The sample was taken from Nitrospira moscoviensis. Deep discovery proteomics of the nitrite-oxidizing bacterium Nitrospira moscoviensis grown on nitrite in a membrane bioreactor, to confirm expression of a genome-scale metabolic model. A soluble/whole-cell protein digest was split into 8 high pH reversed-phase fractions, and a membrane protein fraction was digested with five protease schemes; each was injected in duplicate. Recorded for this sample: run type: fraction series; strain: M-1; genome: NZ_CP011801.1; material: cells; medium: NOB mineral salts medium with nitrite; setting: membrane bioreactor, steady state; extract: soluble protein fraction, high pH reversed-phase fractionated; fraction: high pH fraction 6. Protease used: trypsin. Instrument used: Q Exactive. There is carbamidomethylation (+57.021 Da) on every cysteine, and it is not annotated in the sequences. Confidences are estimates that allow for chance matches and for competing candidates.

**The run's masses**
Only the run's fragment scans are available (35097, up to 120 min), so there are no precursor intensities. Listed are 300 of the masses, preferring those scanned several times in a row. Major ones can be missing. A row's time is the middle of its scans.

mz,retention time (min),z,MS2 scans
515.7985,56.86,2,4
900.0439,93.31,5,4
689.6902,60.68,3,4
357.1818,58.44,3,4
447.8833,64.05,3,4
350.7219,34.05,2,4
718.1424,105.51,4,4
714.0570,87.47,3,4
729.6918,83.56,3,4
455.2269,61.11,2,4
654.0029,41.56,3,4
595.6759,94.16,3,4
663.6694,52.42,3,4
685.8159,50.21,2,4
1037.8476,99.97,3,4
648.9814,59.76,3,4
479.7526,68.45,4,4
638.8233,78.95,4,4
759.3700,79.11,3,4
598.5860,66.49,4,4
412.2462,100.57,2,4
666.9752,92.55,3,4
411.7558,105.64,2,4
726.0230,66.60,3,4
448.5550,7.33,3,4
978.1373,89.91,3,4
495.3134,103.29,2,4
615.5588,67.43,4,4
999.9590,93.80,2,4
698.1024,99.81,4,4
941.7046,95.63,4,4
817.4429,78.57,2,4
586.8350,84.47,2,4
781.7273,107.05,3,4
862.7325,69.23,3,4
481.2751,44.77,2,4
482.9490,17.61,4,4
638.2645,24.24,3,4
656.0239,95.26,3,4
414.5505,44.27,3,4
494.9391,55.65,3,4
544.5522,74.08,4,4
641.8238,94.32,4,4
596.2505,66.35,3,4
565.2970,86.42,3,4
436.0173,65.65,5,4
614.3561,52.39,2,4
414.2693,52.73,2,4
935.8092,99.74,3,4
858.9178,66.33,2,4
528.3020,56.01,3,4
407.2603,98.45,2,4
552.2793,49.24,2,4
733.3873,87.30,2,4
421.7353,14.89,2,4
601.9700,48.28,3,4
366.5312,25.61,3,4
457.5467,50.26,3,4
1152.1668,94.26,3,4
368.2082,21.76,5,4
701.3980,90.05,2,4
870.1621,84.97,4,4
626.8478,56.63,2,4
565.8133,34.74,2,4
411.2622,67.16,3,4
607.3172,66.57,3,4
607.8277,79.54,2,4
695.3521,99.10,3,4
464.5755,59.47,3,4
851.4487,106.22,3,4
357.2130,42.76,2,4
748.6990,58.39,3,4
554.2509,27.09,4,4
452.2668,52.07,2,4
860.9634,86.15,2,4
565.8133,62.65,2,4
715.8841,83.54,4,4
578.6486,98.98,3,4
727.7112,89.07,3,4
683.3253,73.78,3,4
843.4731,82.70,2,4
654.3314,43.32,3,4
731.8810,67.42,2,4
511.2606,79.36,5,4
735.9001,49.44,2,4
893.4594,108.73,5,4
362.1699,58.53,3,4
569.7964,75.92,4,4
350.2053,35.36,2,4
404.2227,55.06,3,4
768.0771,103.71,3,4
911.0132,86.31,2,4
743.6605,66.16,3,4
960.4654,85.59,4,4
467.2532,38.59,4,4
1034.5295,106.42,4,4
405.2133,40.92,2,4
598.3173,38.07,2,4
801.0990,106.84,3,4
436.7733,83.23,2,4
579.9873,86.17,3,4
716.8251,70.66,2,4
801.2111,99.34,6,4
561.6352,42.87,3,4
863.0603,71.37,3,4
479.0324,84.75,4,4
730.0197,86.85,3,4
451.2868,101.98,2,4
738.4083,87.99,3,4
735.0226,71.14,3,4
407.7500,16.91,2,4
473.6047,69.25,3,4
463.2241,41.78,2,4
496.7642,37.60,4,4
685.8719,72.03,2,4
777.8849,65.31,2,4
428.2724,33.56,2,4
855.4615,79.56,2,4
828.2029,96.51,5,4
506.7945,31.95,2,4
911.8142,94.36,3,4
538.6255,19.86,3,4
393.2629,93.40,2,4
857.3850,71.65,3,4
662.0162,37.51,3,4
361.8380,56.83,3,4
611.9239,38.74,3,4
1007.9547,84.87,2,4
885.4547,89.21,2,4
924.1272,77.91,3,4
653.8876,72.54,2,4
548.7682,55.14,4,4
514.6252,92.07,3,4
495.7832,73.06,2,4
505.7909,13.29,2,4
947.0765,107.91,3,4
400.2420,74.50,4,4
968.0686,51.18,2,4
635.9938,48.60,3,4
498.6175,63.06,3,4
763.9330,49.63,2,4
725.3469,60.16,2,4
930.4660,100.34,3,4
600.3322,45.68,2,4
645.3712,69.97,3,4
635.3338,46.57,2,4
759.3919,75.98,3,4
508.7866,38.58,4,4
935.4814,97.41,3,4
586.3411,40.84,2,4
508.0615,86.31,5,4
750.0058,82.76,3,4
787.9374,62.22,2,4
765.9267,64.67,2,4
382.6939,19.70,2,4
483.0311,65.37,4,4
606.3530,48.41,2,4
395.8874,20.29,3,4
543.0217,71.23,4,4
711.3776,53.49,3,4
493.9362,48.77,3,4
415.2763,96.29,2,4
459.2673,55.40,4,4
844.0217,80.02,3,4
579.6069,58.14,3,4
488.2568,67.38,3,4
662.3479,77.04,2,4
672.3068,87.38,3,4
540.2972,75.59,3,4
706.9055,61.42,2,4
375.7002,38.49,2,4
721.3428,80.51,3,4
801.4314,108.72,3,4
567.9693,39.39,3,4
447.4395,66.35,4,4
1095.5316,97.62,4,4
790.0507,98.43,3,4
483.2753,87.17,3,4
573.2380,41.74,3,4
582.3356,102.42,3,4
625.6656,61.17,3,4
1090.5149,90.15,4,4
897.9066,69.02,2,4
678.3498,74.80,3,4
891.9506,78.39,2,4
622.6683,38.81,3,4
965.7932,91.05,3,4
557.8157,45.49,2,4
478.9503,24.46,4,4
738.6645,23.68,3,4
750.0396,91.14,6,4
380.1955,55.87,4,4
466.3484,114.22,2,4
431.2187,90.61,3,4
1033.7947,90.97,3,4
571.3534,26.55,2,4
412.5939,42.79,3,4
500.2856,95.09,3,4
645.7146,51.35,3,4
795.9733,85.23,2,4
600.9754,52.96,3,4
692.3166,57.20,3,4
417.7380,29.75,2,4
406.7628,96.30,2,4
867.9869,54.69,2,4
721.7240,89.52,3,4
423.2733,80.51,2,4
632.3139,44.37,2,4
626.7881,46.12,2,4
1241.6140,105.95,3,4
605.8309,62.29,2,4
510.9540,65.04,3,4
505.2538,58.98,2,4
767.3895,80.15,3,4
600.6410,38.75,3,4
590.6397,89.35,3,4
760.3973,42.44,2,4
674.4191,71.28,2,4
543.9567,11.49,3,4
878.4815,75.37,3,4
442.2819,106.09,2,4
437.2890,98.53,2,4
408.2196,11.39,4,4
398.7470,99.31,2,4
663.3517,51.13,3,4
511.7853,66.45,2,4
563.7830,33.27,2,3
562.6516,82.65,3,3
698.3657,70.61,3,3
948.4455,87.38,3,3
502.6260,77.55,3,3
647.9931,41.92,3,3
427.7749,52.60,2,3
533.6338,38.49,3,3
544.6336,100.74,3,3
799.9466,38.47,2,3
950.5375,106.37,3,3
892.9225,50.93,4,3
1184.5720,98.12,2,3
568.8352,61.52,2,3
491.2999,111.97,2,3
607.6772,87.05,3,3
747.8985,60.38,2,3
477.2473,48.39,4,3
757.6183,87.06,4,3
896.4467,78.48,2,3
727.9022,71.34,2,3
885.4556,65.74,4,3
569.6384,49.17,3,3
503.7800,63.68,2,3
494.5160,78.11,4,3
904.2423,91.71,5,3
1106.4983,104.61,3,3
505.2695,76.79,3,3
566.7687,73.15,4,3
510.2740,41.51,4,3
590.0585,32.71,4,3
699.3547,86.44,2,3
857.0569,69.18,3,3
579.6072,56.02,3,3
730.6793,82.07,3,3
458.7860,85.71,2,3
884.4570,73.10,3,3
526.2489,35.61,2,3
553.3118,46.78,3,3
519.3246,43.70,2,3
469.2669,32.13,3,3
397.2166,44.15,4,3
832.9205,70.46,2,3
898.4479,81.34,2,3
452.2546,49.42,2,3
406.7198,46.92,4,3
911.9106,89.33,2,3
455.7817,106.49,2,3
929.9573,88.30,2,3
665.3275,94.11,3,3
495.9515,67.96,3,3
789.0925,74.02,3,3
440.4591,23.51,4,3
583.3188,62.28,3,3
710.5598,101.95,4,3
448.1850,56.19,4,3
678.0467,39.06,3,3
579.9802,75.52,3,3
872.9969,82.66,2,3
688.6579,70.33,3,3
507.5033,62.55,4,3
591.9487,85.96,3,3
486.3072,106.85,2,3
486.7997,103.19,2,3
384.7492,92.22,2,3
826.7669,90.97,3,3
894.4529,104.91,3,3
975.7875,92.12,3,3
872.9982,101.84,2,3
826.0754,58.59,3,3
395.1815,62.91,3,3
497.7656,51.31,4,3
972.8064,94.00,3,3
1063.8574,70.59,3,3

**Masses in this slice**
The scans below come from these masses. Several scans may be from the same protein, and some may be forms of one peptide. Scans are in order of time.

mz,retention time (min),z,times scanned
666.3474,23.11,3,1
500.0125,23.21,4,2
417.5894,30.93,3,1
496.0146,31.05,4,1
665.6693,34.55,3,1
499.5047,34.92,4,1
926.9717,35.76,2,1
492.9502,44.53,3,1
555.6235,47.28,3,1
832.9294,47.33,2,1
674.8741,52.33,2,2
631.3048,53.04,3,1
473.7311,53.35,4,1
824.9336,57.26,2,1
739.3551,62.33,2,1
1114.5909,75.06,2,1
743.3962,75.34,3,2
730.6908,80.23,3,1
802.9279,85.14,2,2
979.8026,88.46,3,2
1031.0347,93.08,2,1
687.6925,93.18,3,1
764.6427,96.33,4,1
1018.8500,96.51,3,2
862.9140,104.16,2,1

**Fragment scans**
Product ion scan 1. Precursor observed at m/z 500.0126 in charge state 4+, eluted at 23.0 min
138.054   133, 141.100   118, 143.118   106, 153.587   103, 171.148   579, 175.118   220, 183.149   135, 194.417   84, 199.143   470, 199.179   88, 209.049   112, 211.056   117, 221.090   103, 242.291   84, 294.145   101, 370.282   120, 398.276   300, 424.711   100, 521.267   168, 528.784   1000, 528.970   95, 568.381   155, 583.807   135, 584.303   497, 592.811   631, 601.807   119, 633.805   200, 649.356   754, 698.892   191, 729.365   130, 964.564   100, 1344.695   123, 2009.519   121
First choice: KVAVIGYGSQGHAHALNM[+15.9949]K [very likely]
From: Ketol-acid reductoisomerase (NADP(+)) (ilvC, A0A0K2G8M2)
Assigned peaks:
138.054   133 <?>, 141.100   118 <b3-H2O 2+>, 143.118   106 <?>, 153.587   103 <?>, 171.148   579 <?>, 175.118   220 <?>, 183.149   135 <?>, 194.417   84 <?>, 199.143   470 <?>, 199.179   88 <?>, 209.049   112 <?>, 211.056   117 <?>, 221.090   103 <?>, 242.291   84 <?>, 294.145   101 <y2>, 370.282   120 <a4>, 398.276   300 <b4>, 424.711   100 <?>, 521.267   168 <y4>, 528.784   1000 <?>, 528.970   95 <?>, 568.381   155 <b6>, 583.807   135 <?>, 584.303   497 <?>, 592.811   631 <?>, 601.807   119 <?>, 633.805   200 <y12 2+>, 649.356   754 <?>, 698.892   191 <?>, 729.365   130 <y6>, 964.564   100 <?>, 1344.695   123 <?>, 2009.519   121 <?>

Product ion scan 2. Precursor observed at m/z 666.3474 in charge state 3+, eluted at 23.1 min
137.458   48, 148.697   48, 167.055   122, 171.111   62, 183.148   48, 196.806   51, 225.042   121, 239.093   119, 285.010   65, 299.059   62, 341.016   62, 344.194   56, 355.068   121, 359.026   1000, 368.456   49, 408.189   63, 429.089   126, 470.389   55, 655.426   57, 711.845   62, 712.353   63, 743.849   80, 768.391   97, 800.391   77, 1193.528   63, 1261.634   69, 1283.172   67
First choice: KVAVIGYGSQGHAHALNM[+15.9949]K [toss-up]
From: Ketol-acid reductoisomerase (NADP(+)) (ilvC, A0A0K2G8M2), if the peptide is right
Assigned peaks:
137.458   48 <?>, 148.697   48 <?>, 167.055   122 <?>, 171.111   62 <?>, 183.148   48 <?>, 196.806   51 <?>, 225.042   121 <?>, 239.093   119 <?>, 285.010   65 <?>, 299.059   62 <?>, 341.016   62 <?>, 344.194   56 <y3-CH4SO>, 355.068   121 <?>, 359.026   1000 <?>, 368.456   49 <?>, 408.189   63 <y3>, 429.089   126 <?>, 470.389   55 <?>, 655.426   57 <?>, 711.845   62 <y14-CH4SO 2+>, 712.353   63 <y6-NH3>, 743.849   80 <y14 2+>, 768.391   97 <y15-CH4SO 2+>, 800.391   77 <y15 2+>, 1193.528   63 <?>, 1261.634   69 <?>, 1283.172   67 <?>

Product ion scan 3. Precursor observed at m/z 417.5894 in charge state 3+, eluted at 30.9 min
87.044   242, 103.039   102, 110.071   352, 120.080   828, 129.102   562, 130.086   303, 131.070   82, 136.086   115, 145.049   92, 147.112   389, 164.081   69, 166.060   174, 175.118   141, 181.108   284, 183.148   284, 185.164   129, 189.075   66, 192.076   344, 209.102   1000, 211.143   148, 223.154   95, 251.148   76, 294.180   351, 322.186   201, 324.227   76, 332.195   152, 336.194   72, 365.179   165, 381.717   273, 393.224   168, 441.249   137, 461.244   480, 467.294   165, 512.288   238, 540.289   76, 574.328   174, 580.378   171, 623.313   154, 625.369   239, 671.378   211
First choice: GAKPLLPISQAR [very likely]
From: Methionine synthase (metH, A0A0K2GCU2)
Assigned peaks:
87.044   242 <?>, 103.039   102 <?>, 110.071   352 <?>, 120.080   828 <b3-H2O 2+>, 129.102   562 <?>, 130.086   303 <?>, 131.070   82 <?>, 136.086   115 <?>, 145.049   92 <?>, 147.112   389 <?>, 164.081   69 <?>, 166.060   174 <?>, 175.118   141 <y1>, 181.108   284 <?>, 183.148   284 <?>, 185.164   129 <?>, 189.075   66 <?>, 192.076   344 <?>, 209.102   1000 <?>, 211.143   148 <?>, 223.154   95 <?>, 251.148   76 <?>, 294.180   351 <?>, 322.186   201 <?>, 324.227   76 <internal PLL>, 332.195   152 <?>, 336.194   72 <y6 2+>, 365.179   165 <?>, 381.717   273 <?>, 393.224   168 <?>, 441.249   137 <?>, 461.244   480 <y4>, 467.294   165 <b5>, 512.288   238 <?>, 540.289   76 <?>, 574.328   174 <y5>, 580.378   171 <b6>, 623.313   154 <?>, 625.369   239 <?>, 671.378   211 <y6>

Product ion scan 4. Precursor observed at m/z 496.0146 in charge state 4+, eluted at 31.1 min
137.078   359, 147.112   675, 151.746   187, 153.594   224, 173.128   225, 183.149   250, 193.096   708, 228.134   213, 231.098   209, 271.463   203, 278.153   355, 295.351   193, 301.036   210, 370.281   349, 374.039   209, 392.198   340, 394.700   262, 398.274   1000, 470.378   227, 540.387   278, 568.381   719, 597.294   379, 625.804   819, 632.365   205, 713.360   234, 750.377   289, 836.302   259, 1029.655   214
Against scan 1, this peptide measures about 15.99 Da lighter. Recurring here: that scan's b4 and b6. Moved by the same mass, divided by the ion's charge: scan 1's y2 to 278.153, y12 2+ to 625.804.
First choice: KVAVIGYGSQGHAHALNMK [very likely]
From: Ketol-acid reductoisomerase (NADP(+)) (ilvC, A0A0K2G8M2)
Assigned peaks:
137.078   359 <?>, 147.112   675 <y1>, 151.746   187 <?>, 153.594   224 <?>, 173.128   225 <?>, 183.149   250 <?>, 193.096   708 <?>, 228.134   213 <internal LN>, 231.098   209 <?>, 271.463   203 <?>, 278.153   355 <y2>, 295.351   193 <?>, 301.036   210 <?>, 370.281   349 <a4>, 374.039   209 <?>, 392.198   340 <y3>, 394.700   262 <?>, 398.274   1000 <b4>, 470.378   227 <?>, 540.387   278 <a6>, 568.381   719 <b6>, 597.294   379 <y11 2+>, 625.804   819 <y12 2+>, 632.365   205 <?>, 713.360   234 <?>, 750.377   289 <?>, 836.302   259 <?>, 1029.655   214 <?>

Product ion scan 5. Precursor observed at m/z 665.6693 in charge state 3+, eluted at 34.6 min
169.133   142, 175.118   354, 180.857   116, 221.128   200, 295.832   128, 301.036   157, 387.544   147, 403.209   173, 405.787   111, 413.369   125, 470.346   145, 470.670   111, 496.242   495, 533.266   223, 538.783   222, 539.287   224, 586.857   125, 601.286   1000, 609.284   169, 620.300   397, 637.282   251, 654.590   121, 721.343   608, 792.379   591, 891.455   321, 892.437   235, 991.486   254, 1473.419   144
First choice: TFHNHPVTGIVATSSAAER [very likely]
From: Putative Orotate phosphoribosyltransferase (Modular protein) (NITMOv2_0061, A0A0K2G6D8)
Assigned peaks:
169.133   142 <?>, 175.118   354 <y1>, 180.857   116 <?>, 221.128   200 <a2>, 295.832   128 <?>, 301.036   157 <?>, 387.544   147 <?>, 403.209   173 <?>, 405.787   111 <?>, 413.369   125 <?>, 470.346   145 <?>, 470.670   111 <?>, 496.242   495 <b9 2+>, 533.266   223 <y5>, 538.783   222 <?>, 539.287   224 <?>, 586.857   125 <?>, 601.286   1000 <?>, 609.284   169 <a5>, 620.300   397 <y6>, 637.282   251 <b5>, 654.590   121 <?>, 721.343   608 <y7>, 792.379   591 <y8>, 891.455   321 <y9>, 892.437   235 <?>, 991.486   254 <b9>, 1473.419   144 <?>

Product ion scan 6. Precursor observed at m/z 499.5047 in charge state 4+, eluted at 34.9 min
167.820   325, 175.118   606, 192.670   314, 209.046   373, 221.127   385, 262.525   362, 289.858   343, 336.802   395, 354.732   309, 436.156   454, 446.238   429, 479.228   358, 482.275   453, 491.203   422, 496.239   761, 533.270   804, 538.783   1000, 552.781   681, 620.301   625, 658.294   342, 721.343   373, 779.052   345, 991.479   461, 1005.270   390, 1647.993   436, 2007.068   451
The same neutral mass as scan 5, at another charge and at about the same time. The peaks in common include scan 5's b9, b9 2+, y1, y5, y6 and y7.
First choice: TFHNHPVTGIVATSSAAER [very likely]
From: Putative Orotate phosphoribosyltransferase (Modular protein) (NITMOv2_0061, A0A0K2G6D8)
Assigned peaks:
167.820   325 <?>, 175.118   606 <y1>, 192.670   314 <?>, 209.046   373 <?>, 221.127   385 <a2>, 262.525   362 <?>, 289.858   343 <?>, 336.802   395 <?>, 354.732   309 <?>, 436.156   454 <?>, 446.238   429 <y4>, 479.228   358 <?>, 482.275   453 <?>, 491.203   422 <?>, 496.239   761 <b9 2+>, 533.270   804 <y5>, 538.783   1000 <?>, 552.781   681 <b10 2+>, 620.301   625 <y6>, 658.294   342 <?>, 721.343   373 <y7>, 779.052   345 <?>, 991.479   461 <b9>, 1005.270   390 <?>, 1647.993   436 <?>, 2007.068   451 <?>

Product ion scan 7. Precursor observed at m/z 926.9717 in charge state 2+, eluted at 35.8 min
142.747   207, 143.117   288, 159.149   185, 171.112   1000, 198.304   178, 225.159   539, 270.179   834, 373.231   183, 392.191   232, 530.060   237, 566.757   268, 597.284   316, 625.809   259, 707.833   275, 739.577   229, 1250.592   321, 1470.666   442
Compared with scan 4, this peptide measures about 128.10 Da lighter. The peaks in common include that scan's y3, y11 2+ and y12 2+. Moved by the same mass: scan 4's b4 to 270.179 (b3 here).
First choice: VAVIGYGSQGHAHALNMK [very likely]
From: Ketol-acid reductoisomerase (NADP(+)) (ilvC, A0A0K2G8M2)
Assigned peaks:
142.747   207 <?>, 143.117   288 <a2>, 159.149   185 <?>, 171.112   1000 <b2>, 198.304   178 <?>, 225.159   539 <?>, 270.179   834 <b3>, 373.231   183 <?>, 392.191   232 <y3>, 530.060   237 <?>, 566.757   268 <?>, 597.284   316 <y11 2+>, 625.809   259 <y12 2+>, 707.833   275 <?>, 739.577   229 <?>, 1250.592   321 <y12>, 1470.666   442 <y14>

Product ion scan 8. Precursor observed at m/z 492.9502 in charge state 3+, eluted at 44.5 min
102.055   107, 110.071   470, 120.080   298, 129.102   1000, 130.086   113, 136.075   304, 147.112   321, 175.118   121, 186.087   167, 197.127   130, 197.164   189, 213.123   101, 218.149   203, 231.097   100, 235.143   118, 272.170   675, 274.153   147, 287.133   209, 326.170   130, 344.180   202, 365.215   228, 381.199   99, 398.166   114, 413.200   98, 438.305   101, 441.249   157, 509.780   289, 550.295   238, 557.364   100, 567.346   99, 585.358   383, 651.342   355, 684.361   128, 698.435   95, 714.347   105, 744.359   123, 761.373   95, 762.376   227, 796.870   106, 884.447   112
First choice: KILTEIQTGQFAK [near certain]
From: Ketol-acid reductoisomerase (NADP(+)) (ilvC, A0A0K2G8M2)
Assigned peaks:
102.055   107 <imm E>, 110.071   470 <?>, 120.080   298 <imm F>, 129.102   1000 <y1-H2O>, 130.086   113 <y1-NH3>, 136.075   304 <?>, 147.112   321 <y1>, 175.118   121 <?>, 186.087   167 <?>, 197.127   130 <?>, 197.164   189 <?>, 213.123   101 <?>, 218.149   203 <y2>, 231.097   100 <?>, 235.143   118 <?>, 272.170   675 <?>, 274.153   147 <?>, 287.133   209 <internal QTG>, 326.170   130 <internal LTE-H2O>, 344.180   202 <internal LTE>, 365.215   228 <y3>, 381.199   99 <y7-H2O 2+>, 398.166   114 <?>, 413.200   98 <?>, 438.305   101 <b4-H2O>, 441.249   157 <?>, 509.780   289 <?>, 550.295   238 <y5>, 557.364   100 <a5>, 567.346   99 <b5-H2O>, 585.358   383 <b5>, 651.342   355 <y6>, 684.361   128 <?>, 698.435   95 <b6>, 714.347   105 <?>, 744.359   123 <?>, 761.373   95 <?>, 762.376   227 <y7-NH3>, 796.870   106 <?>, 884.447   112 <?>

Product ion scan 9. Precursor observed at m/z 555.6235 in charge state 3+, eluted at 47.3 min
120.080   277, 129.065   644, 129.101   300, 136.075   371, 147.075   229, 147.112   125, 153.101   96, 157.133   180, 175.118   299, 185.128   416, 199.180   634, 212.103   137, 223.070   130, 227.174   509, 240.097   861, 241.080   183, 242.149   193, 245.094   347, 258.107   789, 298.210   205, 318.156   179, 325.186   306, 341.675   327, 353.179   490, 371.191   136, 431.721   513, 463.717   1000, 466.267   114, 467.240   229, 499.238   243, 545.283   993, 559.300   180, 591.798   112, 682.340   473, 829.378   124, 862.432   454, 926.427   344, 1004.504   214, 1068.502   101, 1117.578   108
First choice: EQIILAAPM[+15.9949]HPLCR [near certain]
From: DUF177 domain-containing protein (NITMOv2_0654, A0A0K2G832)
Assigned peaks:
120.080   277 <?>, 129.065   644 <?>, 129.101   300 <?>, 136.075   371 <?>, 147.075   229 <?>, 147.112   125 <?>, 153.101   96 <?>, 157.133   180 <internal LA-CO>, 175.118   299 <y1>, 185.128   416 <internal LA>, 199.180   634 <internal II-CO>, 212.103   137 <?>, 223.070   130 <?>, 227.174   509 <internal II>, 240.097   861 <b2-H2O>, 241.080   183 <b2-NH3>, 242.149   193 <internal QI>, 245.094   347 <internal PM[+15.9949]>, 258.107   789 <b2>, 298.210   205 <internal ILA>, 318.156   179 <?>, 325.186   306 <?>, 341.675   327 <y5 2+>, 353.179   490 <b3-H2O>, 371.191   136 <b3>, 431.721   513 <y7-CH4SO 2+>, 463.717   1000 <y7 2+>, 466.267   114 <b4-H2O>, 467.240   229 <y8-CH4SO 2+>, 499.238   243 <y8 2+>, 545.283   993 <y4>, 559.300   180 <?>, 591.798   112 <?>, 682.340   473 <y5>, 829.378   124 <y6>, 862.432   454 <y7-CH4SO>, 926.427   344 <y7>, 1004.504   214 <y9-CH4SO>, 1068.502   101 <y9>, 1117.578   108 <?>

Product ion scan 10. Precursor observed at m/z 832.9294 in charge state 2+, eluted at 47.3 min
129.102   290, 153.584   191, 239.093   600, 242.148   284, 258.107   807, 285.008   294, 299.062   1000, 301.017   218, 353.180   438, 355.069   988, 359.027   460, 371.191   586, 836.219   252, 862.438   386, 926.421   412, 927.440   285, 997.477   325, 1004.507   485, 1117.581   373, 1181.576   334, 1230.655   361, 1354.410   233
Same neutral mass as scan 9, in a different charge state and at about the same time. Recurring here: scan 9's b2, b3 and y7.
First choice: EQIILAAPM[+15.9949]HPLCR [very likely]
From: DUF177 domain-containing protein (NITMOv2_0654, A0A0K2G832)
Assigned peaks:
129.102   290 <?>, 153.584   191 <?>, 239.093   600 <?>, 242.148   284 <?>, 258.107   807 <b2>, 285.008   294 <?>, 299.062   1000 <?>, 301.017   218 <?>, 353.180   438 <b3-H2O>, 355.069   988 <?>, 359.027   460 <?>, 371.191   586 <b3>, 836.219   252 <?>, 862.438   386 <?>, 926.421   412 <y7>, 927.440   285 <?>, 997.477   325 <y8>, 1004.507   485 <y9-CH4SO>, 1117.581   373 <y10-CH4SO>, 1181.576   334 <y10>, 1230.655   361 <?>, 1354.410   233 <?>

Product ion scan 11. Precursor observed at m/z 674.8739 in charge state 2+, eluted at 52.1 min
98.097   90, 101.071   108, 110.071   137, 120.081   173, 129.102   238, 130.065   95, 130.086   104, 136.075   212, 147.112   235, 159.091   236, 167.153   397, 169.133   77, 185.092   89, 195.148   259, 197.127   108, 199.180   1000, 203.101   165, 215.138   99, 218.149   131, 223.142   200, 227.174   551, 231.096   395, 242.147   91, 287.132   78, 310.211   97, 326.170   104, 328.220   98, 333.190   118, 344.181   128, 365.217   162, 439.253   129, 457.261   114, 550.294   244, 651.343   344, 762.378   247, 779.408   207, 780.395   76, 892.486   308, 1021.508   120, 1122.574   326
Relative to scan 8, the neutral mass is about 128.10 Da lighter. The peaks in common include scan 8's y1, y2, y3, y5 and y6. Shifted by that mass: scan 8's b5 to 457.261 (b4 here).
First choice: ILTEIQTGQFAK [near certain]
From: Ketol-acid reductoisomerase (NADP(+)) (ilvC, A0A0K2G8M2)
Assigned peaks:
98.097   90 <?>, 101.071   108 <imm Q>, 110.071   137 <?>, 120.081   173 <imm F>, 129.102   238 <y1-H2O>, 130.065   95 <?>, 130.086   104 <y1-NH3>, 136.075   212 <?>, 147.112   235 <y1>, 159.091   236 <?>, 167.153   397 <?>, 169.133   77 <?>, 185.092   89 <?>, 195.148   259 <?>, 197.127   108 <internal LT-H2O>, 199.180   1000 <a2>, 203.101   165 <internal TE-CO>, 215.138   99 <internal LT>, 218.149   131 <y2>, 223.142   200 <?>, 227.174   551 <b2>, 231.096   395 <internal TE>, 242.147   91 <internal IQ>, 287.132   78 <internal QTG>, 310.211   97 <b3-H2O>, 326.170   104 <internal LTE-H2O>, 328.220   98 <b3>, 333.190   118 <?>, 344.181   128 <internal LTE>, 365.217   162 <y3>, 439.253   129 <b4-H2O>, 457.261   114 <b4>, 550.294   244 <y5>, 651.343   344 <y6>, 762.378   247 <y7-NH3>, 779.408   207 <y7>, 780.395   76 <?>, 892.486   308 <y8>, 1021.508   120 <?>, 1122.574   326 <y10>

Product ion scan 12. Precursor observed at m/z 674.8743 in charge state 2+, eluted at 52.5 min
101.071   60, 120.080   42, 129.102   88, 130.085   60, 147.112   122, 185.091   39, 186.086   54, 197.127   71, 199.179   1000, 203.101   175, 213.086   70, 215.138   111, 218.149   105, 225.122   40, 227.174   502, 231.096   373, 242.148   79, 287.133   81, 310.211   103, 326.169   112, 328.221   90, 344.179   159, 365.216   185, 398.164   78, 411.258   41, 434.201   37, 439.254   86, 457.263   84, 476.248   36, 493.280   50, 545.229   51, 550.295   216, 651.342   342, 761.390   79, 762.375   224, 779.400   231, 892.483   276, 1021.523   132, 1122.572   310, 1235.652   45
Same precursor as scan 11 and at about the same time. The peaks in common include scan 11's y1, y2, y3, y5, y6, y7, y8 and y10.
First choice: ILTEIQTGQFAK [near certain]
From: Ketol-acid reductoisomerase (NADP(+)) (ilvC, A0A0K2G8M2)
Assigned peaks:
101.071   60 <imm Q>, 120.080   42 <imm F>, 129.102   88 <y1-H2O>, 130.085   60 <y1-NH3>, 147.112   122 <y1>, 185.091   39 <?>, 186.086   54 <internal GQ>, 197.127   71 <internal LT-H2O>, 199.179   1000 <a2>, 203.101   175 <internal TE-CO>, 213.086   70 <internal TE-H2O>, 215.138   111 <internal LT>, 218.149   105 <y2>, 225.122   40 <?>, 227.174   502 <b2>, 231.096   373 <internal TE>, 242.148   79 <internal IQ>, 287.133   81 <internal QTG>, 310.211   103 <b3-H2O>, 326.169   112 <internal LTE-H2O>, 328.221   90 <b3>, 344.179   159 <internal LTE>, 365.216   185 <y3>, 398.164   78 <?>, 411.258   41 <?>, 434.201   37 <internal TGQF>, 439.254   86 <b4-H2O>, 457.263   84 <b4>, 476.248   36 <y4-NH3>, 493.280   50 <?>, 545.229   51 <?>, 550.295   216 <y5>, 651.342   342 <y6>, 761.390   79 <y7-H2O>, 762.375   224 <y7-NH3>, 779.400   231 <y7>, 892.483   276 <y8>, 1021.523   132 <y9>, 1122.572   310 <y10>, 1235.652   45 <y11>

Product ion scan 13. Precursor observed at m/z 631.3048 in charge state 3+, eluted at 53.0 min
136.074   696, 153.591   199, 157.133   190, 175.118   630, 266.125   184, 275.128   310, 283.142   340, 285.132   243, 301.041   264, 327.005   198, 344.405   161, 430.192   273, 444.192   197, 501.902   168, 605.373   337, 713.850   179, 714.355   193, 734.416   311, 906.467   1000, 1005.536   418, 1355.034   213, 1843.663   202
First choice: YFHQSSHVGDEFLLGR [very likely]
From: DUF1207 domain-containing protein (NITMOv2_3970, A0A0K2GHL1)
Assigned peaks:
136.074   696 <imm Y>, 153.591   199 <?>, 157.133   190 <?>, 175.118   630 <y1>, 266.125   184 <internal HQ>, 275.128   310 <?>, 283.142   340 <a2>, 285.132   243 <internal FH>, 301.041   264 <?>, 327.005   198 <?>, 344.405   161 <?>, 430.192   273 <?>, 444.192   197 <b7 2+>, 501.902   168 <?>, 605.373   337 <y5>, 713.850   179 <y13-H2O 2+>, 714.355   193 <y13-H2O 2+ iso1>, 734.416   311 <y6>, 906.467   1000 <y8>, 1005.536   418 <y9>, 1355.034   213 <?>, 1843.663   202 <?>

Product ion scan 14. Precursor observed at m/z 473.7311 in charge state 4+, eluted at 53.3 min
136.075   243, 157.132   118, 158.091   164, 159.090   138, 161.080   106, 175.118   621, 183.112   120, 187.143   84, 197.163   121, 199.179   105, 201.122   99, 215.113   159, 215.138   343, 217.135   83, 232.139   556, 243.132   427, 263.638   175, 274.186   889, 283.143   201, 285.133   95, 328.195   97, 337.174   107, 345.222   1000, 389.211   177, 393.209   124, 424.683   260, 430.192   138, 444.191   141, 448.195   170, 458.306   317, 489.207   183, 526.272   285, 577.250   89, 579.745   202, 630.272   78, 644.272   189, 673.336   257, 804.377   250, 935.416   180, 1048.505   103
First choice: YFHQSSHVGDEFLLGR [near certain]
From: DUF1207 domain-containing protein (NITMOv2_3970, A0A0K2GHL1)
Assigned peaks:
136.075   243 <imm Y>, 157.132   118 <?>, 158.091   164 <y1-NH3>, 159.090   138 <?>, 161.080   106 <?>, 175.118   621 <y1>, 183.112   120 <?>, 187.143   84 <?>, 197.163   121 <?>, 199.179   105 <?>, 201.122   99 <?>, 215.113   159 <y2-NH3>, 215.138   343 <?>, 217.135   83 <?>, 232.139   556 <y2>, 243.132   427 <?>, 263.638   175 <?>, 274.186   889 <?>, 283.143   201 <a2>, 285.133   95 <internal FH>, 328.195   97 <y3-NH3>, 337.174   107 <?>, 345.222   1000 <y3>, 389.211   177 <?>, 393.209   124 <?>, 424.683   260 <?>, 430.192   138 <?>, 444.191   141 <b7 2+>, 448.195   170 <b3>, 458.306   317 <y4>, 489.207   183 <?>, 526.272   285 <?>, 577.250   89 <?>, 579.745   202 <b10 2+>, 630.272   78 <?>, 644.272   189 <b11 2+>, 673.336   257 <?>, 804.377   250 <?>, 935.416   180 <?>, 1048.505   103 <?>
Probable second peptide in the scan: KLELMMFHDVR (3+, m/z 473.58): y2 = 274.186, y3 = 389.211, y4 = 526.272, y5 = 673.336, y6 = 804.377, y7 = 935.416, y8 = 1048.505

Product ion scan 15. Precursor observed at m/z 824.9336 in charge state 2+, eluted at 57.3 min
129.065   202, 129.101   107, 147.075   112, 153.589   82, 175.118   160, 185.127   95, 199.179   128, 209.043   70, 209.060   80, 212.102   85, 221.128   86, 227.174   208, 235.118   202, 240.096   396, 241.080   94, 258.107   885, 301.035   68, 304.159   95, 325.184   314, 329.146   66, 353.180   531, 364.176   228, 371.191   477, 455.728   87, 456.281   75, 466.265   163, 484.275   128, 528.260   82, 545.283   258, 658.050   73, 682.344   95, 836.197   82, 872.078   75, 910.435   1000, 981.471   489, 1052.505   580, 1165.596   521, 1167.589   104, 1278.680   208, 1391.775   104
Compared with scan 10, this peptide measures about 15.99 Da lighter. Recurring here: that scan's b2 and b3. Moved by the same mass: that scan's y7 to 910.435, y8 to 981.471, y10 to 1165.596.
First choice: EQIILAAPMHPLCR [near certain]
From: DUF177 domain-containing protein (NITMOv2_0654, A0A0K2G832)
Assigned peaks:
129.065   202 <?>, 129.101   107 <?>, 147.075   112 <?>, 153.589   82 <?>, 175.118   160 <y1>, 185.127   95 <internal LA>, 199.179   128 <internal II-CO>, 209.043   70 <?>, 209.060   80 <?>, 212.102   85 <?>, 221.128   86 <?>, 227.174   208 <internal II>, 235.118   202 <internal HP>, 240.096   396 <b2-H2O>, 241.080   94 <b2-NH3>, 258.107   885 <b2>, 301.035   68 <?>, 304.159   95 <?>, 325.184   314 <?>, 329.146   66 <?>, 353.180   531 <b3-H2O>, 364.176   228 <?>, 371.191   477 <b3>, 455.728   87 <y7 2+>, 456.281   75 <a4>, 466.265   163 <b4-H2O>, 484.275   128 <b4>, 528.260   82 <y4-NH3>, 545.283   258 <y4>, 658.050   73 <?>, 682.344   95 <y5>, 836.197   82 <?>, 872.078   75 <?>, 910.435   1000 <y7>, 981.471   489 <y8>, 1052.505   580 <y9>, 1165.596   521 <y10>, 1167.589   104 <?>, 1278.680   208 <y11>, 1391.775   104 <y12>

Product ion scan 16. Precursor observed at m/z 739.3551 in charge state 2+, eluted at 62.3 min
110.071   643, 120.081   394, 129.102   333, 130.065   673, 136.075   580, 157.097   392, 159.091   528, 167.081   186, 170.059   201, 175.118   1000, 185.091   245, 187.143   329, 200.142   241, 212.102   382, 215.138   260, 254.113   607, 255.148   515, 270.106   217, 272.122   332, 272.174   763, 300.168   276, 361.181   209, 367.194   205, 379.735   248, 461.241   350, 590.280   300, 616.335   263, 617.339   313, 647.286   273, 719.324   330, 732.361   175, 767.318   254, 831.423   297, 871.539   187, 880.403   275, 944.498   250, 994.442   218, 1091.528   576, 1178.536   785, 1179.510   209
First choice: WLSPNLNYEADR [near certain]
From: Methionine synthase (metH, A0A0K2GCU2)
Assigned peaks:
110.071   643 <?>, 120.081   394 <?>, 129.102   333 <?>, 130.065   673 <?>, 136.075   580 <imm Y>, 157.097   392 <?>, 159.091   528 <imm W>, 167.081   186 <?>, 170.059   201 <?>, 175.118   1000 <y1>, 185.091   245 <?>, 187.143   329 <?>, 200.142   241 <?>, 212.102   382 <?>, 215.138   260 <?>, 254.113   607 <?>, 255.148   515 <?>, 270.106   217 <?>, 272.122   332 <?>, 272.174   763 <a2>, 300.168   276 <b2>, 361.181   209 <y3>, 367.194   205 <?>, 379.735   248 <?>, 461.241   350 <?>, 590.280   300 <?>, 616.335   263 <?>, 617.339   313 <?>, 647.286   273 <?>, 719.324   330 <?>, 732.361   175 <?>, 767.318   254 <y6>, 831.423   297 <?>, 871.539   187 <?>, 880.403   275 <y7>, 944.498   250 <?>, 994.442   218 <y8>, 1091.528   576 <y9>, 1178.536   785 <y10>, 1179.510   209 <?>

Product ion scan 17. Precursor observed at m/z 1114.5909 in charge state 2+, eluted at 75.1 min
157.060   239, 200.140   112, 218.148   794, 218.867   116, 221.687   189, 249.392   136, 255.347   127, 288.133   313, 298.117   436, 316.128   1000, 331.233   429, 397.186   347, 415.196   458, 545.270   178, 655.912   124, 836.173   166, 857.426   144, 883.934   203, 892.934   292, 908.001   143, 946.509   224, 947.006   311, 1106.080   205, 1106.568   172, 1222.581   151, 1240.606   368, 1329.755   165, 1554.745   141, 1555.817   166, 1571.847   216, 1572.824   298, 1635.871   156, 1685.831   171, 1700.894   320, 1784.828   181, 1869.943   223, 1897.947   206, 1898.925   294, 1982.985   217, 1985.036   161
First choice: EWVLENQANRPVYNALLAK [near certain]
From: Ketol-acid reductoisomerase (NADP(+)) (ilvC, A0A0K2G8M2)
Assigned peaks:
157.060   239 <?>, 200.140   112 <y2-H2O>, 218.148   794 <y2>, 218.867   116 <?>, 221.687   189 <?>, 249.392   136 <?>, 255.347   127 <?>, 288.133   313 <a2>, 298.117   436 <b2-H2O>, 316.128   1000 <b2>, 331.233   429 <y3>, 397.186   347 <b3-H2O>, 415.196   458 <b3>, 545.270   178 <internal PVYNA>, 655.912   124 <?>, 836.173   166 <?>, 857.426   144 <b14 2+>, 883.934   203 <b15-H2O 2+>, 892.934   292 <b15 2+>, 908.001   143 <?>, 946.509   224 <?>, 947.006   311 <?>, 1106.080   205 <precursor-NH3 2+>, 1106.568   172 <?>, 1222.581   151 <b10-H2O>, 1240.606   368 <b10>, 1329.755   165 <y12>, 1554.745   141 <?>, 1555.817   166 <?>, 1571.847   216 <y14>, 1572.824   298 <?>, 1635.871   156 <?>, 1685.831   171 <?>, 1700.894   320 <y15>, 1784.828   181 <?>, 1869.943   223 <a16>, 1897.947   206 <b16>, 1898.925   294 <?>, 1982.985   217 <?>, 1985.036   161 <?>

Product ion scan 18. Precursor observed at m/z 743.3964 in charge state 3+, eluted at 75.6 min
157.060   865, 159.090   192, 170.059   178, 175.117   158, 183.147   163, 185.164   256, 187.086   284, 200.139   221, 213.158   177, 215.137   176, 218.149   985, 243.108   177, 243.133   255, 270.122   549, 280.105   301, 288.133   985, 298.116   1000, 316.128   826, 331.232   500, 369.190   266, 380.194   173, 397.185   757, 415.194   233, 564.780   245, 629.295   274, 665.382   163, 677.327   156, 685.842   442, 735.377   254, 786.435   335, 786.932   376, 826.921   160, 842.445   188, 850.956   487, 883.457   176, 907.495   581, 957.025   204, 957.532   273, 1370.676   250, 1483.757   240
The same neutral mass as scan 17, at another charge and at about the same time. Shared peaks include scan 17's b2, b3, y2 and y3.
First choice: EWVLENQANRPVYNALLAK [very likely]
From: Ketol-acid reductoisomerase (NADP(+)) (ilvC, A0A0K2G8M2)
Assigned peaks:
157.060   865 <?>, 159.090   192 <imm W>, 170.059   178 <?>, 175.117   158 <?>, 183.147   163 <?>, 185.164   256 <internal VL-CO>, 187.086   284 <?>, 200.139   221 <y2-H2O>, 213.158   177 <internal VL>, 215.137   176 <internal LE-CO>, 218.149   985 <y2>, 243.108   177 <internal NQ>, 243.133   255 <internal LE>, 270.122   549 <?>, 280.105   301 <?>, 288.133   985 <a2>, 298.116   1000 <b2-H2O>, 316.128   826 <b2>, 331.232   500 <y3>, 369.190   266 <?>, 380.194   173 <?>, 397.185   757 <b3-H2O>, 415.194   233 <b3>, 564.780   245 <?>, 629.295   274 <?>, 665.382   163 <y12 2+>, 677.327   156 <?>, 685.842   442 <?>, 735.377   254 <?>, 786.435   335 <y14 2+>, 786.932   376 <y14 2+ iso1>, 826.921   160 <?>, 842.445   188 <y15-NH3 2+>, 850.956   487 <y15 2+>, 883.457   176 <?>, 907.495   581 <y16 2+>, 957.025   204 <y17 2+>, 957.532   273 <y17 2+ iso1>, 1370.676   250 <?>, 1483.757   240 <?>

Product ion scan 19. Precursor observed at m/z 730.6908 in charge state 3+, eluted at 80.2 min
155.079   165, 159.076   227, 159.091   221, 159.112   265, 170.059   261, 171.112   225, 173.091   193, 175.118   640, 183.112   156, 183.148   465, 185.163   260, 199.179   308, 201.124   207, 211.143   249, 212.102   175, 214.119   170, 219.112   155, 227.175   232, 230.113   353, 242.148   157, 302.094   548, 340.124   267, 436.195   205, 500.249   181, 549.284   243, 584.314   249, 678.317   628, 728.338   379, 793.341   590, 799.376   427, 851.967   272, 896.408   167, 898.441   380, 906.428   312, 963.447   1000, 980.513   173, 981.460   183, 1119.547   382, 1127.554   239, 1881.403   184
First choice: SDHIGAFAVTAGVGLDELCTR picked at isotope +1 [near certain]
From: Methionine synthase (metH, A0A0K2GCU2)
Assigned peaks:
155.079   165 <internal TA-H2O>, 159.076   227 <?>, 159.091   221 <?>, 159.112   265 <?>, 170.059   261 <?>, 171.112   225 <internal IG>, 173.091   193 <internal TA>, 175.118   640 <y1>, 183.112   156 <internal VT-H2O>, 183.148   465 <?>, 185.163   260 <?>, 199.179   308 <?>, 201.124   207 <internal VT>, 211.143   249 <?>, 212.102   175 <internal TAG-H2O>, 214.119   170 <internal GVG>, 219.112   155 <internal AF>, 227.175   232 <?>, 230.113   353 <internal TAG>, 242.148   157 <internal IGA>, 302.094   548 <?>, 340.124   267 <b3>, 436.195   205 <y3>, 500.249   181 <b10 2+>, 549.284   243 <y4>, 584.314   249 <?>, 678.317   628 <y5>, 728.338   379 <b7>, 793.341   590 <y6>, 799.376   427 <b8>, 851.967   272 <?>, 896.408   167 <?>, 898.441   380 <b9>, 906.428   312 <y7>, 963.447   1000 <y8>, 980.513   173 <?>, 981.460   183 <b10-H2O>, 1119.547   382 <y10>, 1127.554   239 <b12>, 1881.403   184 <?>

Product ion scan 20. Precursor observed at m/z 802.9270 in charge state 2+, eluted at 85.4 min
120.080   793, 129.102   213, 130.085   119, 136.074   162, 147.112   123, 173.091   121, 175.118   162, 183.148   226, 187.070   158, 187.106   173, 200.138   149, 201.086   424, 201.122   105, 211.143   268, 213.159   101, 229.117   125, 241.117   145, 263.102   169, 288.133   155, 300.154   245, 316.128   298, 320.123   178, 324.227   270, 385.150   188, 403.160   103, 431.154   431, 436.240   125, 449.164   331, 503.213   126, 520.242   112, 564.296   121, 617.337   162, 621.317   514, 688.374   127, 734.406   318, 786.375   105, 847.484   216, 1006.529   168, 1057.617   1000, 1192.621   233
First choice: EGFDVPLLIGGATTSK [near certain]
From: Methionine synthase (metH, A0A0K2GCU2)
Assigned peaks:
120.080   793 <imm F>, 129.102   213 <y1-H2O>, 130.085   119 <y1-NH3>, 136.074   162 <?>, 147.112   123 <y1>, 173.091   121 <internal AT>, 175.118   162 <?>, 183.148   226 <internal PL-CO>, 187.070   158 <b2>, 187.106   173 <?>, 200.138   149 <?>, 201.086   424 <?>, 201.122   105 <?>, 211.143   268 <internal PL>, 213.159   101 <?>, 229.117   125 <?>, 241.117   145 <?>, 263.102   169 <internal FD>, 288.133   155 <?>, 300.154   245 <?>, 316.128   298 <b3-H2O>, 320.123   178 <internal GFD>, 324.227   270 <internal PLL>, 385.150   188 <?>, 403.160   103 <?>, 431.154   431 <b4-H2O>, 436.240   125 <y4>, 449.164   331 <b4>, 503.213   126 <?>, 520.242   112 <?>, 564.296   121 <y6>, 617.337   162 <?>, 621.317   514 <y7>, 688.374   127 <?>, 734.406   318 <y8>, 786.375   105 <?>, 847.484   216 <y9>, 1006.529   168 <?>, 1057.617   1000 <y11>, 1192.621   233 <?>

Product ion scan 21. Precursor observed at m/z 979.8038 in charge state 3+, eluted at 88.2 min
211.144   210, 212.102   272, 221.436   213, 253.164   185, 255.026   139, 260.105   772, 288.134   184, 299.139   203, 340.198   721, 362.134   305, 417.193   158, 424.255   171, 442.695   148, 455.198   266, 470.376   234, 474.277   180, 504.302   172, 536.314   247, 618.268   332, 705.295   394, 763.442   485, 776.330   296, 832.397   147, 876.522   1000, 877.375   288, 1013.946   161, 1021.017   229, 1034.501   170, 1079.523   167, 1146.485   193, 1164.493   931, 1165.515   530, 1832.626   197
First choice: not identified

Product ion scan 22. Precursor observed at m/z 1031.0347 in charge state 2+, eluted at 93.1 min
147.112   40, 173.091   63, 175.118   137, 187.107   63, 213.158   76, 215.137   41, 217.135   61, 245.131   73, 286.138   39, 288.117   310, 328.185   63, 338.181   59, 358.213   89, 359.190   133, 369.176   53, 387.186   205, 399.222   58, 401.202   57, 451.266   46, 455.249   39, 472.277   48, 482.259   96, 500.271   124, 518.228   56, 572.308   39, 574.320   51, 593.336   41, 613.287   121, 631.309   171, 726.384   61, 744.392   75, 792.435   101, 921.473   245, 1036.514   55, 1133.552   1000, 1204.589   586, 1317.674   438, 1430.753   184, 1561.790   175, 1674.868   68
First choice: TADVIMILAPDEAQAAIYR [near certain]
From: Ketol-acid reductoisomerase (NADP(+)) (ilvC, A0A0K2G8M2)
Assigned peaks:
147.112   40 <?>, 173.091   63 <b2>, 175.118   137 <y1>, 187.107   63 <?>, 213.158   76 <internal VI>, 215.137   41 <?>, 217.135   61 <internal IM-CO>, 245.131   73 <internal IM>, 286.138   39 <internal ADV>, 288.117   310 <b3>, 328.185   63 <internal DVI>, 338.181   59 <y2>, 358.213   89 <internal IMI>, 359.190   133 <a4>, 369.176   53 <b4-H2O>, 387.186   205 <b4>, 399.222   58 <internal ADVI>, 401.202   57 <?>, 451.266   46 <y3>, 455.249   39 <?>, 472.277   48 <a5>, 482.259   96 <b5-H2O>, 500.271   124 <b5>, 518.228   56 <?>, 572.308   39 <?>, 574.320   51 <?>, 593.336   41 <y5>, 613.287   121 <?>, 631.309   171 <b6>, 726.384   61 <b7-H2O>, 744.392   75 <b7>, 792.435   101 <y7>, 921.473   245 <y8>, 1036.514   55 <?>, 1133.552   1000 <y10>, 1204.589   586 <y11>, 1317.674   438 <y12>, 1430.753   184 <y13>, 1561.790   175 <y14>, 1674.868   68 <y15>

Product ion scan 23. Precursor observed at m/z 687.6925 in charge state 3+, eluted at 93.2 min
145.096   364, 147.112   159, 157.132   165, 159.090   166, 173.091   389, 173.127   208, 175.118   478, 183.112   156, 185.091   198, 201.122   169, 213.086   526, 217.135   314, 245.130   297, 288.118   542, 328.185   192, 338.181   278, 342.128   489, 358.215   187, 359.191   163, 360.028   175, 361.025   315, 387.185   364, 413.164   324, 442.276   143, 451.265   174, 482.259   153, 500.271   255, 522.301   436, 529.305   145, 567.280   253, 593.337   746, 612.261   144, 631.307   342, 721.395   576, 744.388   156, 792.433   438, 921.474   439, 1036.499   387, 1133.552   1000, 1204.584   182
Same neutral mass as scan 22, in a different charge state and at about the same time. Shared peaks include scan 22's y1, y2, y3, y5, y7, y8, y10 and y11.
First choice: TADVIMILAPDEAQAAIYR [near certain]
From: Ketol-acid reductoisomerase (NADP(+)) (ilvC, A0A0K2G8M2)
Assigned peaks:
145.096   364 <a2>, 147.112   159 <?>, 157.132   165 <?>, 159.090   166 <?>, 173.091   389 <b2>, 173.127   208 <?>, 175.118   478 <y1>, 183.112   156 <?>, 185.091   198 <internal PD-CO>, 201.122   169 <?>, 213.086   526 <internal PD>, 217.135   314 <internal IM-CO>, 245.130   297 <internal IM>, 288.118   542 <b3>, 328.185   192 <internal DVI>, 338.181   278 <y2>, 342.128   489 <internal PDE>, 358.215   187 <internal IMI>, 359.191   163 <a4>, 360.028   175 <?>, 361.025   315 <?>, 387.185   364 <b4>, 413.164   324 <internal APDE>, 442.276   143 <?>, 451.265   174 <y3>, 482.259   153 <b5-H2O>, 500.271   255 <b5>, 522.301   436 <y4>, 529.305   145 <?>, 567.280   253 <y10 2+>, 593.337   746 <y5>, 612.261   144 <internal PDEAQA>, 631.307   342 <b6>, 721.395   576 <y6>, 744.388   156 <b7>, 792.433   438 <y7>, 921.474   439 <y8>, 1036.499   387 <y9>, 1133.552   1000 <y10>, 1204.584   182 <y11>

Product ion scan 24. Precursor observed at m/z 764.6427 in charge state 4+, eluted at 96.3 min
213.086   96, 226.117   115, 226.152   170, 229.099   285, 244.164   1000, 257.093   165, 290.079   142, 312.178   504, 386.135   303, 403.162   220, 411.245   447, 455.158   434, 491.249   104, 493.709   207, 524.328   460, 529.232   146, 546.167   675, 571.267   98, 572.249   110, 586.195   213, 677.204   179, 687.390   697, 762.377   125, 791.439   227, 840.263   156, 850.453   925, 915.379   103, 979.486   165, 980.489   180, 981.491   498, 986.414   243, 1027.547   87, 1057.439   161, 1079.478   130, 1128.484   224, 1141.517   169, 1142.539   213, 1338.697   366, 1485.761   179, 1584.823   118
First choice: YAHAEVEDAAAVVFPVDDVFRPLIADPK picked at isotope +1 [very likely]
From: DUF1207 domain-containing protein (NITMOv2_3970, A0A0K2GHL1)
Assigned peaks:
213.086   96 <?>, 226.117   115 <?>, 226.152   170 <y2-H2O>, 229.099   285 <?>, 244.164   1000 <y2>, 257.093   165 <?>, 290.079   142 <?>, 312.178   504 <?>, 386.135   303 <?>, 403.162   220 <?>, 411.245   447 <?>, 455.158   434 <?>, 491.249   104 <?>, 493.709   207 <b9 2+>, 524.328   460 <?>, 529.232   146 <b10 2+>, 546.167   675 <?>, 571.267   98 <?>, 572.249   110 <b5>, 586.195   213 <?>, 677.204   179 <?>, 687.390   697 <?>, 762.377   125 <?>, 791.439   227 <y14 2+>, 840.263   156 <?>, 850.453   925 <?>, 915.379   103 <b8>, 979.486   165 <?>, 980.489   180 <?>, 981.491   498 <?>, 986.414   243 <b9>, 1027.547   87 <?>, 1057.439   161 <b10>, 1079.478   130 <?>, 1128.484   224 <b11>, 1141.517   169 <?>, 1142.539   213 <b21-H2O 2+>, 1338.697   366 <?>, 1485.761   179 <?>, 1584.823   118 <?>

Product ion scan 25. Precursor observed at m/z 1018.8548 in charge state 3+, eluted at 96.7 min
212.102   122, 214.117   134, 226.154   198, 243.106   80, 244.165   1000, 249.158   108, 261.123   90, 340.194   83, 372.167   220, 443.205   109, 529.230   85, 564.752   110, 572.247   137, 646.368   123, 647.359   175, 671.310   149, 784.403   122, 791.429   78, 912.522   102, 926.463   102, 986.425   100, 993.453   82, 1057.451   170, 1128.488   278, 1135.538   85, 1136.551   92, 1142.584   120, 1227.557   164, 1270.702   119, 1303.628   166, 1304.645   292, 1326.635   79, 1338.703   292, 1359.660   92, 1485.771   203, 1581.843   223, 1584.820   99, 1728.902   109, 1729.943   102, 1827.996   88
First choice: YAHAEVEDAAAVVFPVDDVFRPLIADPK [very likely]
From: DUF1207 domain-containing protein (NITMOv2_3970, A0A0K2GHL1)
Assigned peaks:
212.102   122 <?>, 214.117   134 <internal AAA>, 226.154   198 <y2-H2O>, 243.106   80 <?>, 244.165   1000 <y2>, 249.158   108 <?>, 261.123   90 <?>, 340.194   83 <?>, 372.167   220 <b3>, 443.205   109 <b4>, 529.230   85 <b10 2+>, 564.752   110 <b11 2+>, 572.247   137 <b5>, 646.368   123 <?>, 647.359   175 <?>, 671.310   149 <b6>, 784.403   122 <?>, 791.429   78 <y14 2+>, 912.522   102 <?>, 926.463   102 <?>, 986.425   100 <b9>, 993.453   82 <?>, 1057.451   170 <b10>, 1128.488   278 <b11>, 1135.538   85 <?>, 1136.551   92 <?>, 1142.584   120 <?>, 1227.557   164 <b12>, 1270.702   119 <y11>, 1303.628   166 <?>, 1304.645   292 <b24-NH3 2+>, 1326.635   79 <b13>, 1338.703   292 <?>, 1359.660   92 <?>, 1485.771   203 <?>, 1581.843   223 <y14>, 1584.820   99 <?>, 1728.902   109 <y15>, 1729.943   102 <?>, 1827.996   88 <y16>

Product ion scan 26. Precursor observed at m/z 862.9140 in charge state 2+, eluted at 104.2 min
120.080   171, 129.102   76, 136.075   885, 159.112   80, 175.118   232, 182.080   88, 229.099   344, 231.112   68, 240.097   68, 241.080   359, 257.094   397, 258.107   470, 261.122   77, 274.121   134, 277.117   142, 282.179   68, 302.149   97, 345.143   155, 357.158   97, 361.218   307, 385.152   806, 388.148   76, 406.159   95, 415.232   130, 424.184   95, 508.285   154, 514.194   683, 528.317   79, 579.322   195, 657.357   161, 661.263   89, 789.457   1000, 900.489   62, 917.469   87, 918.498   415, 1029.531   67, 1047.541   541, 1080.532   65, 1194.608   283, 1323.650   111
First choice: CLQEFEEPIAFSVR [near certain]
From: DUF177 domain-containing protein (NITMOv2_0654, A0A0K2G832)
Assigned peaks:
120.080   171 <imm F>, 129.102   76 <?>, 136.075   885 <?>, 159.112   80 <?>, 175.118   232 <y1>, 182.080   88 <?>, 229.099   344 <?>, 231.112   68 <?>, 240.097   68 <internal QE-H2O>, 241.080   359 <?>, 257.094   397 <?>, 258.107   470 <internal QE>, 261.122   77 <?>, 274.121   134 <b2>, 277.117   142 <internal EF>, 282.179   68 <internal PIA>, 302.149   97 <?>, 345.143   155 <?>, 357.158   97 <?>, 361.218   307 <y3>, 385.152   806 <b3-NH3>, 388.148   76 <internal EFE-H2O>, 406.159   95 <internal EFE>, 415.232   130 <?>, 424.184   95 <?>, 508.285   154 <y4>, 514.194   683 <b4-NH3>, 528.317   79 <?>, 579.322   195 <y5>, 657.357   161 <?>, 661.263   89 <b5-NH3>, 789.457   1000 <y7>, 900.489   62 <y8-H2O>, 917.469   87 <?>, 918.498   415 <y8>, 1029.531   67 <y9-H2O>, 1047.541   541 <y9>, 1080.532   65 <?>, 1194.608   283 <y10>, 1323.650   111 <y11>

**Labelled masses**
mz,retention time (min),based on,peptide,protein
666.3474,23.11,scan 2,KVAVIGYGSQGHAHALNM[+15.9949]K (uncertain),"ilvC, if the peptide is right"
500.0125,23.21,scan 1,KVAVIGYGSQGHAHALNM[+15.9949]K,ilvC
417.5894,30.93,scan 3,GAKPLLPISQAR,metH
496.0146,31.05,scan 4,KVAVIGYGSQGHAHALNMK,ilvC
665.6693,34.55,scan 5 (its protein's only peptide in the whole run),TFHNHPVTGIVATSSAAER,Putative Orotate phosphoribosyltransferase (Modular protein) (A0A0K2G6D8) (rests on one peptide)
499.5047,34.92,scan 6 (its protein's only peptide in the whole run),TFHNHPVTGIVATSSAAER,Putative Orotate phosphoribosyltransferase (Modular protein) (A0A0K2G6D8) (rests on one peptide)
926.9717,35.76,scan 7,VAVIGYGSQGHAHALNMK,ilvC
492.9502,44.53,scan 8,KILTEIQTGQFAK,ilvC
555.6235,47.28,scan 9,EQIILAAPM[+15.9949]HPLCR,DUF177 domain-containing protein (A0A0K2G832)
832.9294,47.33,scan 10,EQIILAAPM[+15.9949]HPLCR,DUF177 domain-containing protein (A0A0K2G832)
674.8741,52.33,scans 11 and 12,ILTEIQTGQFAK,ilvC
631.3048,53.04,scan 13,YFHQSSHVGDEFLLGR,DUF1207 domain-containing protein (A0A0K2GHL1)
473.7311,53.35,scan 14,YFHQSSHVGDEFLLGR,DUF1207 domain-containing protein (A0A0K2GHL1)
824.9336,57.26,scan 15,EQIILAAPMHPLCR,DUF177 domain-containing protein (A0A0K2G832)
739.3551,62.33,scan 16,WLSPNLNYEADR,metH
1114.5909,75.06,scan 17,EWVLENQANRPVYNALLAK,ilvC
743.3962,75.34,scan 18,EWVLENQANRPVYNALLAK,ilvC
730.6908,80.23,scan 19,SDHIGAFAVTAGVGLDELCTR picked at isotope +1,metH
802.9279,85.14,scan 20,EGFDVPLLIGGATTSK,metH
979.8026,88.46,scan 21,unlabelled,-
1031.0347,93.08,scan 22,TADVIMILAPDEAQAAIYR,ilvC
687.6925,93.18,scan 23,TADVIMILAPDEAQAAIYR,ilvC
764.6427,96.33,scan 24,YAHAEVEDAAAVVFPVDDVFRPLIADPK picked at isotope +1,DUF1207 domain-containing protein (A0A0K2GHL1)
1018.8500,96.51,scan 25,YAHAEVEDAAAVVFPVDDVFRPLIADPK,DUF1207 domain-containing protein (A0A0K2GHL1)
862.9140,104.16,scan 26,CLQEFEEPIAFSVR,DUF177 domain-containing protein (A0A0K2G832)

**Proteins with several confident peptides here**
- Scans 1, 4, 7, 8, 11, 12, 17, 18, 22 and 23: 6 peptides of Ketol-acid reductoisomerase (NADP(+)) (ilvC, A0A0K2G8M2). These scans cover residues 18-36, 71-89 and 275-306 of its 337 residues. Scan 2 may belong here too.
- Scans 3, 16, 19 and 20: 4 peptides of Methionine synthase (metH, A0A0K2GCU2). These scans cover residues 828-843, 902-913, 1060-1080 and 1221-1232 of its 1232 residues.
- Scans 9, 10, 15 and 26: 2 peptides of DUF177 domain-containing protein (NITMOv2_0654, A0A0K2G832). These scans cover residues 84-97 and 152-165 of its 206 residues.
- Scans 13, 14, 24 and 25: 2 peptides of DUF1207 domain-containing protein (NITMOv2_3970, A0A0K2GHL1). These scans cover residues 48-75 and 163-178 of its 318 residues.